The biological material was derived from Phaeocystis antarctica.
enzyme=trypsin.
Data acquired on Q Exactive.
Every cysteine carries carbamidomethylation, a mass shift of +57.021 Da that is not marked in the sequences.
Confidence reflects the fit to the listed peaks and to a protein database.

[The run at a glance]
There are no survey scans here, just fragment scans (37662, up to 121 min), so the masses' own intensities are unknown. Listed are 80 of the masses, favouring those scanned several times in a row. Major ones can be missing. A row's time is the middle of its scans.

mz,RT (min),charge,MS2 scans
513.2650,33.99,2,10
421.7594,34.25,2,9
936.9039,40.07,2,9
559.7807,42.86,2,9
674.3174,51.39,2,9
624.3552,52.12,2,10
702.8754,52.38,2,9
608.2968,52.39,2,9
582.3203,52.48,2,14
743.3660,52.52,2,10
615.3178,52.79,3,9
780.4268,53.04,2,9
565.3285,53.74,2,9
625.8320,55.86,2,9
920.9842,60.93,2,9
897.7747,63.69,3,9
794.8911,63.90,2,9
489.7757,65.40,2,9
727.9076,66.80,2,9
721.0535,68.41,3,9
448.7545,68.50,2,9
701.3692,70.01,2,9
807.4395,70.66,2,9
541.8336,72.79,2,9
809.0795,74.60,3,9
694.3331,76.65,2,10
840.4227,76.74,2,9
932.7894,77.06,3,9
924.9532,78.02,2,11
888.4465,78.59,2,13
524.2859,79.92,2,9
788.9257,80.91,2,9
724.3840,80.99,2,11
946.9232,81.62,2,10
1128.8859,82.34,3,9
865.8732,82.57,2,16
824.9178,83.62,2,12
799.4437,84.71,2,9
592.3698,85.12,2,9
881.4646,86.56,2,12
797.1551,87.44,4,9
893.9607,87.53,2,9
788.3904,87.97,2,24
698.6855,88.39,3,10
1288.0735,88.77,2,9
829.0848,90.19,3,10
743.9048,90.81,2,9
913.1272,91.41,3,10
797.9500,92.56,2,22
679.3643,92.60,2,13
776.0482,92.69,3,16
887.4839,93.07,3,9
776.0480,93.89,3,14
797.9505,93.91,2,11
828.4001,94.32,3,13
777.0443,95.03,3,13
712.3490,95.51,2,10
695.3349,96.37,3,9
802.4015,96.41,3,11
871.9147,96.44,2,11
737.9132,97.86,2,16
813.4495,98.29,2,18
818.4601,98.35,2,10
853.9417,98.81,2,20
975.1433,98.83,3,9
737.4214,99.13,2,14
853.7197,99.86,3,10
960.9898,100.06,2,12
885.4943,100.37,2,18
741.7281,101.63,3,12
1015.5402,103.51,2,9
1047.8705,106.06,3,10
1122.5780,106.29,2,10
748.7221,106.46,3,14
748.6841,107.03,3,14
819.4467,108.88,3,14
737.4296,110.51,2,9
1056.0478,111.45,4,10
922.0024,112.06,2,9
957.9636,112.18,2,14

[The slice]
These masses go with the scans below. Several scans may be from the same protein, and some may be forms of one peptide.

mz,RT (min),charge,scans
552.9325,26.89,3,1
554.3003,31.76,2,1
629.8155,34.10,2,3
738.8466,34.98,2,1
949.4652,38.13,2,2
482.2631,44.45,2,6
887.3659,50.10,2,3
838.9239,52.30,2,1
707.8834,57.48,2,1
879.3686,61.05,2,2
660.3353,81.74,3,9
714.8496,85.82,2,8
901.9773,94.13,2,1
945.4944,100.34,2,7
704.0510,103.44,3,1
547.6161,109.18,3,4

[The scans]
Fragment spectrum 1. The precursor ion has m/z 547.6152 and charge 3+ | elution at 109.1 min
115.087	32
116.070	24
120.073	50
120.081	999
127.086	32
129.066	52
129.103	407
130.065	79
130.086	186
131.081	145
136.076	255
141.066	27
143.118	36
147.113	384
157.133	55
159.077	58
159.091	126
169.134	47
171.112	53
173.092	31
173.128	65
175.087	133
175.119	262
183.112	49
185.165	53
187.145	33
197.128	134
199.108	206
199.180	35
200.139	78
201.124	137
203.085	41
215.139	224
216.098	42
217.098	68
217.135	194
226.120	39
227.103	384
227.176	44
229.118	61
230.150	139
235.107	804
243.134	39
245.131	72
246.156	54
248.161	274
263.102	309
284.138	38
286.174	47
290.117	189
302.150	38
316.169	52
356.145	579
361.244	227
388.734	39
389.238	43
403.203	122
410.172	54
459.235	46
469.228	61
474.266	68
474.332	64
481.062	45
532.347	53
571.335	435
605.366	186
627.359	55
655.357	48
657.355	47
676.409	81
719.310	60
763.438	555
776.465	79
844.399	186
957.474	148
Candidates, best first: {"DFFPEEISAMILTK": 0.99}
Source protein: Heat shock protein 70 (PANT1444_LOCUS8552, A0A7S0HJD5)
Peak assignments: 116.070 -> y2-NH3(2+), 120.081 -> imm. F, 129.103 -> y1-H2O, 130.086 -> y1-NH3, 131.081 -> SA-CO internal, 141.066 -> SA-H2O internal, 147.113 -> y1, 159.077 -> SA internal, 173.128 -> IS-CO internal, 183.112 -> IS-H2O internal, 187.145 -> LT-CO internal, 197.128 -> LT-H2O internal, 199.108 -> PE-CO internal, 199.180 -> IL-CO internal, 201.124 -> IS internal, 203.085 -> AM internal, 215.139 -> LT internal, 227.103 -> PE internal, 227.176 -> IL internal, 230.150 -> y2-H2O, 235.107 -> a2, 243.134 -> EI internal, 245.131 -> MI internal, 248.161 -> y2, 263.102 -> b2, 290.117 -> SAM internal, 316.169 -> AMI internal, 356.145 -> PEE internal, 361.244 -> y3, 403.203 -> ISAM internal, 410.172 -> b3, 469.228 -> PEEI internal, 474.332 -> y4, 605.366 -> y5, 676.409 -> y6, 763.438 -> y7

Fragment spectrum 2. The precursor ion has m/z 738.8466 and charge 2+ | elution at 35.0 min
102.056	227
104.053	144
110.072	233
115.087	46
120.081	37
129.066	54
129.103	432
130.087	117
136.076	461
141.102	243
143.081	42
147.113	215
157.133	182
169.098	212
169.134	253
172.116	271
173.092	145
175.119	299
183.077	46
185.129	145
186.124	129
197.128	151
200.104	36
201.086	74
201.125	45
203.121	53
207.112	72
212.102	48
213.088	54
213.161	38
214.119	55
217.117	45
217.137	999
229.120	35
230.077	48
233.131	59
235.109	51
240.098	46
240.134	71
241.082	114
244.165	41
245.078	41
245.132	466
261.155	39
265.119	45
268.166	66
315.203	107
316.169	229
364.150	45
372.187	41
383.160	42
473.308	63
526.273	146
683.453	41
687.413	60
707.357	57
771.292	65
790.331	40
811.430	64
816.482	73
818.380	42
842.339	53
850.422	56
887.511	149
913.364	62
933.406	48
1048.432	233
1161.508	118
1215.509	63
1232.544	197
Candidates, best first: {"MIAIDDEYHQNK": 0.99}
Source protein: Uncharacterized protein (PANT1444_LOCUS16437, A0A7S0F3D2)
Peak assignments: 102.056 -> imm. E, 104.053 -> imm. M, 110.072 -> imm. H, 129.103 -> y1-H2O, 130.087 -> y1-NH3, 136.076 -> imm. Y, 147.113 -> y1, 157.133 -> IA-CO internal, 185.129 -> IA internal, 201.125 -> ID-CO internal, 217.137 -> a2, 229.120 -> ID internal, 245.078 -> DE internal, 245.132 -> b2, 261.155 -> y2, 316.169 -> b3, 372.187 -> y3-NH3, 526.273 -> y4, 818.380 -> y6, 933.406 -> y7, 1048.432 -> y8, 1161.508 -> y9, 1232.544 -> y10

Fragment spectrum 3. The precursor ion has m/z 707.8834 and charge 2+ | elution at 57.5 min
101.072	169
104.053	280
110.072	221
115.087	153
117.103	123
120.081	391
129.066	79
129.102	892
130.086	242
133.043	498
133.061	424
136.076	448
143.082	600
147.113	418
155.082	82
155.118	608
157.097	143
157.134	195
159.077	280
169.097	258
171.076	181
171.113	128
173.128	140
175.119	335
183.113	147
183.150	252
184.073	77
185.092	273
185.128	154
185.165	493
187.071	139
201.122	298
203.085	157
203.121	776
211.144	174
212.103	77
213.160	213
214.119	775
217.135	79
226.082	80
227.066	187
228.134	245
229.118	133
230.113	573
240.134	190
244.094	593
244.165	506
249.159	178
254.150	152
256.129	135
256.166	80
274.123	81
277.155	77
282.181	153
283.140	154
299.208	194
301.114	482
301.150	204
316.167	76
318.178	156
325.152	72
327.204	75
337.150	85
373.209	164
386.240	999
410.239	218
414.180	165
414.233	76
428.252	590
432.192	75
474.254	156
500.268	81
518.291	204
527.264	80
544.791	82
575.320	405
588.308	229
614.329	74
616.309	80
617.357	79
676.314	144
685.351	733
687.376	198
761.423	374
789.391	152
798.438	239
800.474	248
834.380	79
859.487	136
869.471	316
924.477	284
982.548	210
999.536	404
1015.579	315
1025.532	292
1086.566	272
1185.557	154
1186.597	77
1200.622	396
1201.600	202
Candidates, best first: {"SAAMALAIPSDPAAK selected as M+1": 0.85}
Source protein: Uncharacterized protein (PANT1444_LOCUS13363, A0A7S0HQT4)
Peak assignments: 104.053 -> imm. M, 129.102 -> y1-H2O, 130.086 -> y1-NH3, 147.113 -> y1, 159.077 -> b2, 201.122 -> y2-NH3, 212.103 -> b3-H2O, 230.113 -> b3, 240.134 -> PAA internal, 256.166 -> ALA internal, 274.123 -> AAM internal, 282.181 -> AIP internal, 316.167 -> MAL internal, 386.240 -> y4, 414.180 -> b5-H2O, 432.192 -> b5, 518.291 -> y11-H2O(2+), 527.264 -> b6-H2O, 616.309 -> b7, 685.351 -> y7, 798.438 -> y8, 869.471 -> y9, 982.548 -> y10

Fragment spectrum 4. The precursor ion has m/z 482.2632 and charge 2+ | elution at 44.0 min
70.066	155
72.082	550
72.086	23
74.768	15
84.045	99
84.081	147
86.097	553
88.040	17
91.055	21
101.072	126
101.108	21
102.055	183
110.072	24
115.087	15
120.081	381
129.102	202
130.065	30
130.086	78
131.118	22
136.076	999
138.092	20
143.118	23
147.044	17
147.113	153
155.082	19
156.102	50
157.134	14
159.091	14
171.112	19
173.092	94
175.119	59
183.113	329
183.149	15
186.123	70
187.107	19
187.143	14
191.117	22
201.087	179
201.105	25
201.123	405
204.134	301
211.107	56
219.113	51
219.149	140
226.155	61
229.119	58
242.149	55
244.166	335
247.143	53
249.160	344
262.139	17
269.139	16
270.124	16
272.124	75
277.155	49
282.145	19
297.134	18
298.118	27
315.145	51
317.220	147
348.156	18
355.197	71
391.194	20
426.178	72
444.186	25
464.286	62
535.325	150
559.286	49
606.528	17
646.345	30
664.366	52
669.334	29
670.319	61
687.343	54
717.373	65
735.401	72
Candidates, best first: {"EVAEAFLGK": 0.99}
Source protein: Heat shock protein 70 (PANT1444_LOCUS8552, A0A7S0HJD5)
Peak assignments: 72.082 -> imm. V, 84.045 -> imm. E-H2O, 84.081 -> imm. K-NH3, 86.097 -> imm. L/I, 101.108 -> imm. K, 102.055 -> a1, 120.081 -> imm. F, 129.102 -> y1-H2O, 130.086 -> y1-NH3, 143.118 -> VA-CO internal, 147.113 -> y1, 171.112 -> VA internal, 173.092 -> AE-CO internal, 186.123 -> y2-H2O, 187.107 -> y2-NH3, 191.117 -> AF-CO internal, 201.087 -> AE internal, 201.123 -> a2, 204.134 -> y2, 211.107 -> b2-H2O, 219.113 -> AF internal, 229.119 -> b2, 272.124 -> AEA internal, 282.145 -> b3-H2O, 317.220 -> y3, 348.156 -> EAF internal, 464.286 -> y4, 535.325 -> y5, 664.366 -> y6, 735.401 -> y7

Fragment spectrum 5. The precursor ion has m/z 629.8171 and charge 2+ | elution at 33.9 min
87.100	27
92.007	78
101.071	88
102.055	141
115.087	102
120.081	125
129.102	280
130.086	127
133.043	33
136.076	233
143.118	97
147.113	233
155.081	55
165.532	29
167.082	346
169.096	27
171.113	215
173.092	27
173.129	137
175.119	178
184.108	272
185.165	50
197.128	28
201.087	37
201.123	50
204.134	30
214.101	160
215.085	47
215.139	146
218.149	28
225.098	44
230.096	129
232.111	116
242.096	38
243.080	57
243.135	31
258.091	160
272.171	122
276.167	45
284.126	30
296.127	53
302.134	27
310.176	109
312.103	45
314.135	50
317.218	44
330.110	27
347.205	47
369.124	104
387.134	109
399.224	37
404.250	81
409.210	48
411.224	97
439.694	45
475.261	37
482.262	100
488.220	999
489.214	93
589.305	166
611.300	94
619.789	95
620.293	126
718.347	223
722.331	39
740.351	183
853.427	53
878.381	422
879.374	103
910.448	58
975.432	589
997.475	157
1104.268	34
Candidates, best first: {"LGLPCENQATR": 0.99}
Source protein: Uncharacterized protein (PANT1444_LOCUS20132, A0A7S0I3G6)
Peak assignments: 101.071 -> imm. Q, 102.055 -> imm. E, 133.043 -> imm. C(cam), 143.118 -> a2, 171.113 -> b2, 175.119 -> y1, 276.167 -> y2, 347.205 -> y3, 369.124 -> PCE-H2O internal, 387.134 -> PCE internal, 439.694 -> y7(2+), 475.261 -> y4, 488.220 -> y8(2+), 589.305 -> y5, 718.347 -> y6, 878.381 -> y7, 975.432 -> y8

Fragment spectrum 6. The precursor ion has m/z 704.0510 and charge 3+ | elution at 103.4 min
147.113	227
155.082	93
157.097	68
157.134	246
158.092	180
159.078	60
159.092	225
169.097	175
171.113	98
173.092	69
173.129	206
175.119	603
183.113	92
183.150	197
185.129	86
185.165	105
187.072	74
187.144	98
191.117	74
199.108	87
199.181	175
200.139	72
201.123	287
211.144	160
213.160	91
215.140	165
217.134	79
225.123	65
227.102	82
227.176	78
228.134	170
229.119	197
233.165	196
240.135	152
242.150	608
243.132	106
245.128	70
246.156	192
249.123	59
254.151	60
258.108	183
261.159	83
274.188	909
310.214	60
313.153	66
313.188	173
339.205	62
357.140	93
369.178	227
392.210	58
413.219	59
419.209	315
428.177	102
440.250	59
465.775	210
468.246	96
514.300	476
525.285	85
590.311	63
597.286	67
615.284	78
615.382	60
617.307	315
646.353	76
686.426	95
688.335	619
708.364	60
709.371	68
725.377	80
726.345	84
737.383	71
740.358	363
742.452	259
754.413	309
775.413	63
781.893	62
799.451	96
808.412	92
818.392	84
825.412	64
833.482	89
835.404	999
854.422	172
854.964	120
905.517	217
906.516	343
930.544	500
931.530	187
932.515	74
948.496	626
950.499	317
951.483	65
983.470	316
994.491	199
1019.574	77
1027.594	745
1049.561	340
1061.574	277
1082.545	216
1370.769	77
Candidates, best first: {"LQAPSGDAPLVLLFANQEAR": 0.99}
Source protein: Uncharacterized protein (PANT1444_LOCUS13363, A0A7S0HQT4)
Peak assignments: 158.092 -> y1-NH3, 175.119 -> y1, 225.123 -> b2-NH3, 242.150 -> b2, 246.156 -> y2, 310.214 -> PLV internal, 313.153 -> APSG internal, 313.188 -> b3, 357.140 -> PSGD internal, 428.177 -> PSGDA internal, 617.307 -> y5, 688.335 -> y6, 740.358 -> b8, 818.392 -> y7-NH3, 835.404 -> y7, 948.496 -> y8, 950.499 -> b10, 1049.561 -> b11, 1061.574 -> y9, 1370.769 -> y12

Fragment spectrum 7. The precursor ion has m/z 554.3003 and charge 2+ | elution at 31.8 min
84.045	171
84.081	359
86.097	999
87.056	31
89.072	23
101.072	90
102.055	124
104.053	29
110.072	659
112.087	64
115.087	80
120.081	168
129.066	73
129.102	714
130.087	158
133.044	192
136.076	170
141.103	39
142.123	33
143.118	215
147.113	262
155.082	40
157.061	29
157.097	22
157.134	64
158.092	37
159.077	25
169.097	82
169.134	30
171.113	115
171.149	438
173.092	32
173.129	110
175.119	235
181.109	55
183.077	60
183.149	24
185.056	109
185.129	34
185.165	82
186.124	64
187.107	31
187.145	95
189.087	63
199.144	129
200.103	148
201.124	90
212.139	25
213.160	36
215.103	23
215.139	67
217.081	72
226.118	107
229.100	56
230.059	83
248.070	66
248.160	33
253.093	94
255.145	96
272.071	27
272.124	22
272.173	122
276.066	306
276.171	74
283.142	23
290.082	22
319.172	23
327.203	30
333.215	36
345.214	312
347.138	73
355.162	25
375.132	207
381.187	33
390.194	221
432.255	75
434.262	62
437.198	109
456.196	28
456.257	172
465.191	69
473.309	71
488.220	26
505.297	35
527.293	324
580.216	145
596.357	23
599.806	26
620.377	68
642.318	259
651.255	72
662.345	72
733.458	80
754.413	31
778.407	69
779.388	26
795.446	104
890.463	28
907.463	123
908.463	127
Candidates, best first: {"CDVLFKPTK": 0.99}
Source protein: Uncharacterized protein (PANT1444_LOCUS1864, A0A7S0DZB1)
Peak assignments: 84.081 -> imm. K-NH3, 86.097 -> imm. L/I, 120.081 -> imm. F, 129.102 -> y1-H2O, 130.087 -> y1-NH3, 133.044 -> a1, 147.113 -> y1, 248.070 -> a2, 248.160 -> y2, 276.066 -> b2, 327.203 -> y3-H2O, 345.214 -> y3, 347.138 -> a3, 375.132 -> b3, 473.309 -> y4, 488.220 -> b4, 620.377 -> y5, 733.458 -> y6
Likely co-fragmented peptide: VVECLATSVK, charge 2, m/z 553.30; its peaks: 199.144 -> b2, 333.215 -> y3, 434.262 -> y4, 505.297 -> y5, 907.463 -> y8

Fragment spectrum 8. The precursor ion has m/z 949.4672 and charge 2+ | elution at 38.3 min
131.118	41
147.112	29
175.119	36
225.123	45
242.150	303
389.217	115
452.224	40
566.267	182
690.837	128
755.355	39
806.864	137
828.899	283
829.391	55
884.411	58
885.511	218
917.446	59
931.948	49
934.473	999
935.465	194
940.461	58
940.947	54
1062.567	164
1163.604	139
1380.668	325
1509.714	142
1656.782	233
Candidates, best first: {"IQFEGCTKPTAVNYNR": 0.99}
Source protein: Uncharacterized protein (PANT1444_LOCUS16437, A0A7S0F3D2)
Peak assignments: 175.119 -> y1, 225.123 -> b2-NH3, 242.150 -> b2, 389.217 -> b3, 452.224 -> y3, 566.267 -> y4, 690.837 -> y12(2+), 755.355 -> y13(2+), 828.899 -> y14(2+), 884.411 -> y15-NH3(2+), 917.446 -> y8-NH3, 934.473 -> y8, 940.461 -> parent-H2O(2+), 940.947 -> parent-NH3(2+), 1062.567 -> y9, 1163.604 -> y10, 1380.668 -> y12, 1509.714 -> y13, 1656.782 -> y14

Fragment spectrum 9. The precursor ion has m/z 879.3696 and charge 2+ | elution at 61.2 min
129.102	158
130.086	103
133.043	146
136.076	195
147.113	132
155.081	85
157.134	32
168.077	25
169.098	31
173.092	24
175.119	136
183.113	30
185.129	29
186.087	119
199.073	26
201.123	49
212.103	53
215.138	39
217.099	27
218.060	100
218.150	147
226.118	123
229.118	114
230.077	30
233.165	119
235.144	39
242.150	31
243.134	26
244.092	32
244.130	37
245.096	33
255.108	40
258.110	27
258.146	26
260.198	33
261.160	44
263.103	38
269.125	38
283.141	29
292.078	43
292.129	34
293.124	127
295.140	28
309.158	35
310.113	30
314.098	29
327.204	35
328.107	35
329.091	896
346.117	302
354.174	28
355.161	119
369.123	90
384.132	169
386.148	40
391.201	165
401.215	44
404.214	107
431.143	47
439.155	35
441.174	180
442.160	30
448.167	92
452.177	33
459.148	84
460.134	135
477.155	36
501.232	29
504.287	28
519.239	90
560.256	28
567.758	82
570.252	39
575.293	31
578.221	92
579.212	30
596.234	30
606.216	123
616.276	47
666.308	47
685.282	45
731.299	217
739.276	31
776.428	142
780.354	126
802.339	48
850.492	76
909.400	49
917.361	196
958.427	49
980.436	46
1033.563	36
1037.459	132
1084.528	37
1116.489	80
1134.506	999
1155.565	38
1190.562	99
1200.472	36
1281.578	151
Candidates, best first: {"QGCMFPGAENFDADAK": 0.99}
Source protein: Uncharacterized protein (PANT1444_LOCUS16437, A0A7S0F3D2)
Peak assignments: 129.102 -> y1-H2O, 130.086 -> y1-NH3, 133.043 -> imm. C(cam), 147.113 -> y1, 155.081 -> PG internal, 168.077 -> b2-H2O, 186.087 -> b2, 201.123 -> y2-NH3, 218.060 -> GC internal, 218.150 -> y2, 226.118 -> PGA internal, 244.092 -> EN internal, 258.110 -> GAE internal, 263.103 -> FD internal, 292.078 -> CM internal, 328.107 -> b3-H2O, 329.091 -> b3-NH3, 346.117 -> b3, 355.161 -> PGAE internal, 404.214 -> y4, 459.148 -> b4-H2O, 460.134 -> b4-NH3, 477.155 -> b4, 501.232 -> y5-H2O, 519.239 -> y5, 567.758 -> y11(2+), 606.216 -> b5-H2O, 616.276 -> PGAENF internal, 666.308 -> y6, 780.354 -> y7, 909.400 -> y8, 980.436 -> y9, 1037.459 -> y10, 1116.489 -> y11-H2O, 1134.506 -> y11, 1281.578 -> y12
Likely co-fragmented peptide: VYQESGGAPGGGGDFGGDDDLDGHDEL, charge 3, m/z 879.36; its peaks: 391.201 -> b3, 570.252 -> y5, 685.282 -> y6, 1200.472 -> y11

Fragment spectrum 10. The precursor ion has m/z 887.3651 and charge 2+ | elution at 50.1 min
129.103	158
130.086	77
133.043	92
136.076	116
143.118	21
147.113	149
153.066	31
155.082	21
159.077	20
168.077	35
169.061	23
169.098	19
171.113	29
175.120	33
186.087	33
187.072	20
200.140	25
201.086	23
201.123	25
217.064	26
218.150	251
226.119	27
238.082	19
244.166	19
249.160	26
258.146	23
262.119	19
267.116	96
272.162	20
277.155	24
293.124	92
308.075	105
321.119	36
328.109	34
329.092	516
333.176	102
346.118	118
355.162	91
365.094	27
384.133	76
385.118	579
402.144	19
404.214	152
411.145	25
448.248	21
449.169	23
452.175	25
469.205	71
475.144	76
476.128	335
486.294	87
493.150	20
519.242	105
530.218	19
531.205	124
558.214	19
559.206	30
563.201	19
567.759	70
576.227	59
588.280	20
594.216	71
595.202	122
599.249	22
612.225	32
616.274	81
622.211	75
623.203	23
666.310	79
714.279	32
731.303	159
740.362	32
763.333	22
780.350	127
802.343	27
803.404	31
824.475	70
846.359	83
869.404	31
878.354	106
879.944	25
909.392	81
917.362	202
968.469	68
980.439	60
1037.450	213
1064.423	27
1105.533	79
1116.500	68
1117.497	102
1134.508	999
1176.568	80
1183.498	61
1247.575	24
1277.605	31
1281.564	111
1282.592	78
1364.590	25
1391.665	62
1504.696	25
Compared with scan 9, the neutral mass is about 15.99 Da heavier. The peaks in common include scan 9's y6, y7, y8, y9, y10, y11, y11(2+) and y12. Moved by the same mass: scan 9's b4 to 493.150.
Candidates, best first: {"QGCM(+15.99)FPGAENFDADAK": 0.99}
Source protein: Uncharacterized protein (PANT1444_LOCUS16437, A0A7S0F3D2)
Peak assignments: 129.103 -> y1-H2O, 130.086 -> y1-NH3, 133.043 -> imm. C(cam), 147.113 -> y1, 155.082 -> PG internal, 159.077 -> DA-CO internal, 168.077 -> b2-H2O, 169.061 -> b2-NH3, 186.087 -> b2, 187.072 -> DA internal, 200.140 -> y2-H2O, 201.086 -> AE internal, 201.123 -> y2-NH3, 218.150 -> y2, 226.119 -> PGA internal, 262.119 -> NF internal, 308.075 -> CM(+15.99) internal, 328.109 -> b3-H2O, 329.092 -> b3-NH3, 333.176 -> y3, 346.118 -> b3, 355.162 -> PGAE internal, 365.094 -> GCM(+15.99) internal, 404.214 -> y4, 449.169 -> FDAD internal, 469.205 -> PGAEN internal, 475.144 -> b4-H2O, 476.128 -> b4-NH3, 493.150 -> b4, 519.242 -> y5, 567.759 -> y11(2+), 576.227 -> b5-CH4SO, 616.274 -> PGAENF internal, 622.211 -> b5-H2O, 623.203 -> b5-NH3, 666.310 -> y6, 763.333 -> y7-NH3, 780.350 -> y7, 878.354 -> parent-H2O(2+), 909.392 -> y8, 980.439 -> y9, 1037.450 -> y10, 1116.500 -> y11-H2O, 1134.508 -> y11, 1281.564 -> y12

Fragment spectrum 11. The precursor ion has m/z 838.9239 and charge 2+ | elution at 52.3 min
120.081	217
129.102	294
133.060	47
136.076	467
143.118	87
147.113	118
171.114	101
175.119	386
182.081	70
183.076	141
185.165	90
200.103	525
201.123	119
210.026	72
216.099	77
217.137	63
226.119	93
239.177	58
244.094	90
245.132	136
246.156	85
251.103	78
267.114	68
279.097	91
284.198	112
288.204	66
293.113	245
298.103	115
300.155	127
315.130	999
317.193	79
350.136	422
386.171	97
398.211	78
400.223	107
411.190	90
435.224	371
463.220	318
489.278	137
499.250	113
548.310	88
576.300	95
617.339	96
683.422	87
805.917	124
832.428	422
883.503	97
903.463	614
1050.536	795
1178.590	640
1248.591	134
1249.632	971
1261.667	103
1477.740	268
Candidates, best first: {"AQDIAQFASQQATAAR": 0.99}
Source protein: Thioredoxin domain-containing protein (PANT1444_LOCUS6108, A0A7S0EAR3)
Peak assignments: 120.081 -> imm. F, 175.119 -> y1, 183.076 -> b2-NH3, 200.103 -> b2, 216.099 -> SQ internal, 244.094 -> QD internal, 246.156 -> y2, 298.103 -> b3-NH3, 300.155 -> DIA internal, 315.130 -> b3, 317.193 -> y3, 411.190 -> b4-NH3, 489.278 -> y5, 499.250 -> b5, 617.339 -> y6, 832.428 -> y8, 903.463 -> y9, 1050.536 -> y10, 1178.590 -> y11, 1249.632 -> y12, 1477.740 -> y14

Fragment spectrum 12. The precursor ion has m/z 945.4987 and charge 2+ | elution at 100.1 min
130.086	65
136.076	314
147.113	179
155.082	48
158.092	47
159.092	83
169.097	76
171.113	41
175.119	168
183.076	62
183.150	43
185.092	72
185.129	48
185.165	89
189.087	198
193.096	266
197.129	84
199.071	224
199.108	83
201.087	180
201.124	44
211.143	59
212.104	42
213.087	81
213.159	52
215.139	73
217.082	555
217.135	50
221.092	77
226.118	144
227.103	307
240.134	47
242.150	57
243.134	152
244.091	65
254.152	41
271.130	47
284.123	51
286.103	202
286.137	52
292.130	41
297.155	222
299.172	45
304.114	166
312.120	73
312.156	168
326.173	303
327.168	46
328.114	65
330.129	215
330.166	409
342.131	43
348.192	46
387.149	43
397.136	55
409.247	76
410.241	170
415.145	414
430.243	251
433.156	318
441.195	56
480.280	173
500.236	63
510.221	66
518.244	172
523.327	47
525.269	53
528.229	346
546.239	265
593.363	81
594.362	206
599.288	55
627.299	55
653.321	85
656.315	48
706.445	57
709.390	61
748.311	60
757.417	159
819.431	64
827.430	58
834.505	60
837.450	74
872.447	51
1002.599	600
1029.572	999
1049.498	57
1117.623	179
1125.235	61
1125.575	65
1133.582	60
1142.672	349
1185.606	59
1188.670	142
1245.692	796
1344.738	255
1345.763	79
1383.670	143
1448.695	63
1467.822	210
Candidates, best first: {"SESELVGADPAQLLAYVK": 0.99}
Source protein: Thioredoxin domain-containing protein (PANT1444_LOCUS4929, A0A7S0HH67)
Peak assignments: 130.086 -> y1-NH3, 136.076 -> imm. Y, 147.113 -> y1, 169.097 -> PA internal, 185.092 -> DP-CO internal, 185.129 -> LA internal, 185.165 -> LV-CO internal, 189.087 -> a2, 199.071 -> b2-H2O, 213.087 -> DP internal, 213.159 -> LV internal, 215.139 -> EL-CO internal, 217.082 -> b2, 242.150 -> QL internal, 243.134 -> EL internal, 244.091 -> GAD internal, 284.123 -> ADP internal, 286.103 -> b3-H2O, 297.155 -> PAQ internal, 304.114 -> b3, 312.156 -> SEL-H2O internal, 330.166 -> SEL internal, 348.192 -> LAY internal, 409.247 -> y3, 410.241 -> PAQL internal, 415.145 -> b4-H2O, 433.156 -> b4, 480.280 -> y4, 518.244 -> a5, 523.327 -> PAQLL internal, 528.229 -> b5-H2O, 546.239 -> b5, 593.363 -> y5, 594.362 -> PAQLLA internal, 627.299 -> b6-H2O, 706.445 -> y6, 834.505 -> y7, 837.450 -> y16(2+), 1002.599 -> y9, 1117.623 -> y10, 1188.670 -> y11, 1245.692 -> y12, 1344.738 -> y13
Likely co-fragmented peptide: GYSDPEVLPLFLEGPTR, charge 2, m/z 945.49; its peaks: 175.119 -> y1, 221.092 -> b2, 430.243 -> y4, 748.311 -> b7, 819.431 -> y7, 1029.572 -> y9, 1467.822 -> y13

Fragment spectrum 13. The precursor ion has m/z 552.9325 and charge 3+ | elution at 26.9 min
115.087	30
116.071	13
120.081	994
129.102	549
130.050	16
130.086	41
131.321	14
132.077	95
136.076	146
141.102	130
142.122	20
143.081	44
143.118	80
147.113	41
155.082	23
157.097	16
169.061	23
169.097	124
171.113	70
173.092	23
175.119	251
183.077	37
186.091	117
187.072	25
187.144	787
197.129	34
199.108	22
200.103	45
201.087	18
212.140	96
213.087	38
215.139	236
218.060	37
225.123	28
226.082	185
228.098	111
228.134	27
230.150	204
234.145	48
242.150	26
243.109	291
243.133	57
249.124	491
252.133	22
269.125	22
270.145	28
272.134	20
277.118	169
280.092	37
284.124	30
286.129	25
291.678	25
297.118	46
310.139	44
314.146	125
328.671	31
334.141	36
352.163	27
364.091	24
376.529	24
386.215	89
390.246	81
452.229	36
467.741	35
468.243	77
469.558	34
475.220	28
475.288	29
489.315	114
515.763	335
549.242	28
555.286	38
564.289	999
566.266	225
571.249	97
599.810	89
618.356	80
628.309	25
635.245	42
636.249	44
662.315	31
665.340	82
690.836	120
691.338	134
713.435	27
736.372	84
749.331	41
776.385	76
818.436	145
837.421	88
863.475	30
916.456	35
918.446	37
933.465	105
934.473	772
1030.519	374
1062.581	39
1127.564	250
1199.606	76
Against scan 8, the neutral mass is about 241.14 Da lighter. The peaks in common include that scan's y1, y3, y4, y8, y9 and y12(2+).
Candidates, best first: {"FEGCTKPTAVNYNR": 0.99}
Source protein: Uncharacterized protein (PANT1444_LOCUS16437, A0A7S0F3D2)
Peak assignments: 120.081 -> imm. F, 136.076 -> imm. Y, 175.119 -> y1, 249.124 -> a2, 252.133 -> PTA-H2O internal, 270.145 -> PTA internal, 272.134 -> y2-NH3, 277.118 -> b2, 334.141 -> b3, 452.229 -> y3, 467.741 -> y8(2+), 549.242 -> y4-NH3, 566.266 -> y4, 665.340 -> y5, 690.836 -> y12(2+), 691.338 -> y12(2+)+i, 736.372 -> y6, 837.421 -> y7, 916.456 -> y8-H2O, 934.473 -> y8, 1062.581 -> y9

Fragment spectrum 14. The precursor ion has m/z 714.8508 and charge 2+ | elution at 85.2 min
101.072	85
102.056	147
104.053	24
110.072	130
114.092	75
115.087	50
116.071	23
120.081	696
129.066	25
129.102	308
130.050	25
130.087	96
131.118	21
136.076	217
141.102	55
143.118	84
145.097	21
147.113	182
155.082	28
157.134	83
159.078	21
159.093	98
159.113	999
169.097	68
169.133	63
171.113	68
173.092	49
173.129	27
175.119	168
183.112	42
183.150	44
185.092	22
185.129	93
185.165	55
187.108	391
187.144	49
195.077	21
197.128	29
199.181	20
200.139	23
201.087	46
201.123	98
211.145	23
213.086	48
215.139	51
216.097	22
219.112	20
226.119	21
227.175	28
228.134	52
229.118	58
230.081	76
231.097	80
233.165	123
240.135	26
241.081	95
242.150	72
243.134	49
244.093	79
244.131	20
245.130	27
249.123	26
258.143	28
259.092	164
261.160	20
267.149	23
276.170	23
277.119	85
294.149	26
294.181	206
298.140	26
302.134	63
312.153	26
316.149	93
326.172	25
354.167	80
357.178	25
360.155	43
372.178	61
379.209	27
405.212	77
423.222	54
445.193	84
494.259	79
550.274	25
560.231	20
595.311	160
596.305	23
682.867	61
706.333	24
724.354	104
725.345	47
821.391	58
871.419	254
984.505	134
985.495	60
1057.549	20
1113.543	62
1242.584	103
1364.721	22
Candidates, best first: {"SVEELFETAEFK": 0.99}
Source protein: Uncharacterized protein (PANT1444_LOCUS20132, A0A7S0I3G6)
Peak assignments: 102.056 -> imm. E, 120.081 -> imm. F, 129.102 -> y1-H2O, 130.087 -> y1-NH3, 145.097 -> TA-CO internal, 147.113 -> y1, 155.082 -> TA-H2O internal, 159.113 -> a2, 169.097 -> b2-H2O, 173.092 -> TA internal, 187.108 -> b2, 201.087 -> AE internal, 201.123 -> VE-CO internal, 213.086 -> ET-H2O internal, 215.139 -> EL-CO internal, 229.118 -> VE internal, 231.097 -> ET internal, 233.165 -> LF-CO internal, 241.081 -> EE-H2O internal, 243.134 -> EL internal, 249.123 -> FE-CO internal, 259.092 -> EE internal, 261.160 -> LF internal, 276.170 -> y2-H2O, 277.119 -> FE internal, 294.181 -> y2, 298.140 -> b3-H2O, 302.134 -> ETA internal, 316.149 -> b3, 354.167 -> y6-NH3(2+), 372.178 -> EEL internal, 405.212 -> y3-H2O, 423.222 -> y3, 445.193 -> b4, 494.259 -> y4, 595.311 -> y5, 706.333 -> parent-NH3(2+), 724.354 -> y6, 871.419 -> y7, 984.505 -> y8, 1113.543 -> y9, 1242.584 -> y10

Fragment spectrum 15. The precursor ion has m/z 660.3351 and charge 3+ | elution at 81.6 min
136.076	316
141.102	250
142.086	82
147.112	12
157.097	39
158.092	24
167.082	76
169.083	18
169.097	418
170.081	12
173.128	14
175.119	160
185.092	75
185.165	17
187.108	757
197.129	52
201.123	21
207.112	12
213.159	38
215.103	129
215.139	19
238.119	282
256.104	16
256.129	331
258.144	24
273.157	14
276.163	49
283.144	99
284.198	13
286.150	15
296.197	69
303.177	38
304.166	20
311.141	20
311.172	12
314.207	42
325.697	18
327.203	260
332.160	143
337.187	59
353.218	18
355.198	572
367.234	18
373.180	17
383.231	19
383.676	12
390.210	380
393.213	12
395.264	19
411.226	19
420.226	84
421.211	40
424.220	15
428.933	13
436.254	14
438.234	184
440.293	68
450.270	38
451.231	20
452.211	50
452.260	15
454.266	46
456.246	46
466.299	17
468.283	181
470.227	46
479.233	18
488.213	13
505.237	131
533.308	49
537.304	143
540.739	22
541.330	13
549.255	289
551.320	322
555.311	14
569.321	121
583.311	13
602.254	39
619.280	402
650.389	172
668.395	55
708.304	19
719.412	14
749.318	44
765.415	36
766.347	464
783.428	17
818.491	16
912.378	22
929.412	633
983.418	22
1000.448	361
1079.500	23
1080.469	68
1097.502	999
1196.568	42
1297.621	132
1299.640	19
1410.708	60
Candidates, best first: {"DVPSAVITVPAYFNDSQR": 0.99}
Source protein: Heat shock protein 70 (PANT1444_LOCUS8552, A0A7S0HJD5)
Peak assignments: 136.076 -> imm. Y, 141.102 -> PA-CO internal, 157.097 -> PS-CO internal, 158.092 -> y1-NH3, 167.082 -> PS-H2O internal, 169.097 -> PA internal, 173.128 -> TV-CO internal, 175.119 -> y1, 185.092 -> PS internal, 185.165 -> VI-CO internal, 187.108 -> a2, 197.129 -> VP internal, 201.123 -> TV internal, 213.159 -> VI internal, 215.103 -> b2, 215.139 -> IT internal, 238.119 -> PSA-H2O internal, 256.129 -> PSA internal, 258.144 -> SAV internal, 283.144 -> YF-CO internal, 284.198 -> AVI internal, 286.150 -> y2-NH3, 296.197 -> VIT-H2O internal, 303.177 -> y2, 311.141 -> YF internal, 314.207 -> VIT internal, 332.160 -> PAY internal, 355.198 -> VPSA internal, 373.180 -> y3-NH3, 383.676 -> y6(2+), 390.210 -> y3, 452.211 -> b5-H2O, 468.283 -> PSAVI internal, 470.227 -> b5, 488.213 -> y4-NH3, 505.237 -> y4, 540.739 -> y9-NH3(2+), 549.255 -> y9(2+), 602.254 -> y5-NH3, 619.280 -> y5, 708.304 -> PAYFND internal, 749.318 -> y6-NH3, 765.415 -> b8-H2O, 766.347 -> y6, 783.428 -> b8, 912.378 -> y7-NH3, 929.412 -> y7, 983.418 -> y8-NH3, 1000.448 -> y8, 1079.500 -> y9-H2O, 1080.469 -> y9-NH3, 1097.502 -> y9, 1196.568 -> y10, 1297.621 -> y11, 1410.708 -> y12

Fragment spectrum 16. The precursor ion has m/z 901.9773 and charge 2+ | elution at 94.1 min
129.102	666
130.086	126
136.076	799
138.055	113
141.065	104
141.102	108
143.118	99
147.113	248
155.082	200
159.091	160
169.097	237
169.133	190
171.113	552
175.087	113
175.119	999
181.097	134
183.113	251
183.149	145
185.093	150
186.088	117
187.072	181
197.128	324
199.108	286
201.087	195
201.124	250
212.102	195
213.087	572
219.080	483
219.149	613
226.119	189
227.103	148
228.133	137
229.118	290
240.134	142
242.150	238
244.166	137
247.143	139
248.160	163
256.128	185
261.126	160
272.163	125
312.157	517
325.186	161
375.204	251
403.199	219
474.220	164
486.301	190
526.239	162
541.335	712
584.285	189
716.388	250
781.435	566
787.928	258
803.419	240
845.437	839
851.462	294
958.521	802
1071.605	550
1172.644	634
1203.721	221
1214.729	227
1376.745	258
Candidates, best first: {"EVPTGFTLLEETPTLR": 0.90}
Source protein: Uncharacterized protein (PANT1444_LOCUS13363, A0A7S0HQT4)
Peak assignments: 175.119 -> y1, 201.124 -> a2, 229.118 -> b2, 256.128 -> PTG internal, 403.199 -> PTGF internal, 486.301 -> y4, 716.388 -> y6, 787.928 -> y14(2+), 845.437 -> b8, 958.521 -> b9, 1071.605 -> y9, 1172.644 -> y10, 1376.745 -> y12

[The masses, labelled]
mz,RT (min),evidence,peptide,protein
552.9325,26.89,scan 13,FEGCTKPTAVNYNR,Uncharacterized protein (A0A7S0F3D2)
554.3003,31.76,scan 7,CDVLFKPTK,Uncharacterized protein (A0A7S0DZB1)
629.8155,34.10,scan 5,LGLPCENQATR,Uncharacterized protein (A0A7S0I3G6)
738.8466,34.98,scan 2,MIAIDDEYHQNK,Uncharacterized protein (A0A7S0F3D2)
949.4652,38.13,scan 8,IQFEGCTKPTAVNYNR,Uncharacterized protein (A0A7S0F3D2)
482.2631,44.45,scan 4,EVAEAFLGK,Heat shock protein 70 (A0A7S0HJD5)
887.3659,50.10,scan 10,QGCM(+15.99)FPGAENFDADAK,Uncharacterized protein (A0A7S0F3D2)
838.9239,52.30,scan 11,AQDIAQFASQQATAAR,Thioredoxin domain-containing protein (A0A7S0EAR3)
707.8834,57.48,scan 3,SAAMALAIPSDPAAK selected as M+1,Uncharacterized protein (A0A7S0HQT4)
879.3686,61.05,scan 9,QGCMFPGAENFDADAK,Uncharacterized protein (A0A7S0F3D2)
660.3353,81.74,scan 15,DVPSAVITVPAYFNDSQR,Heat shock protein 70 (A0A7S0HJD5)
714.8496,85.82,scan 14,SVEELFETAEFK,Uncharacterized protein (A0A7S0I3G6)
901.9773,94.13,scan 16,EVPTGFTLLEETPTLR,Uncharacterized protein (A0A7S0HQT4)
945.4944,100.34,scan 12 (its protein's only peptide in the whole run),SESELVGADPAQLLAYVK,Thioredoxin domain-containing protein (A0A7S0HH67) (rests on one peptide)
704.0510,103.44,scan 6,LQAPSGDAPLVLLFANQEAR,Uncharacterized protein (A0A7S0HQT4)
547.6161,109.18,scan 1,DFFPEEISAMILTK,Heat shock protein 70 (A0A7S0HJD5)

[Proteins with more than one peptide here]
- Scans 1, 4 and 15: 3 peptides of Heat shock protein 70 (PANT1444_LOCUS8552, A0A7S0HJD5). These scans cover residues 62-75 and 78-104 of its 128 residues.
- Scans 2, 8, 9, 10 and 13: 4 peptides of Uncharacterized protein (PANT1444_LOCUS16437, A0A7S0F3D2). These scans cover residues 287-298, 358-373 and 564-579 of its 666 residues.
- Scans 3, 6 and 16: 3 peptides of Uncharacterized protein (PANT1444_LOCUS13363, A0A7S0HQT4). These scans cover residues 160-179, 314-328 and 358-373 of its 473 residues.
- Scans 5 and 14: 2 peptides of Uncharacterized protein (PANT1444_LOCUS20132, A0A7S0I3G6). These scans cover residues 90-101 and 145-155 of its 204 residues.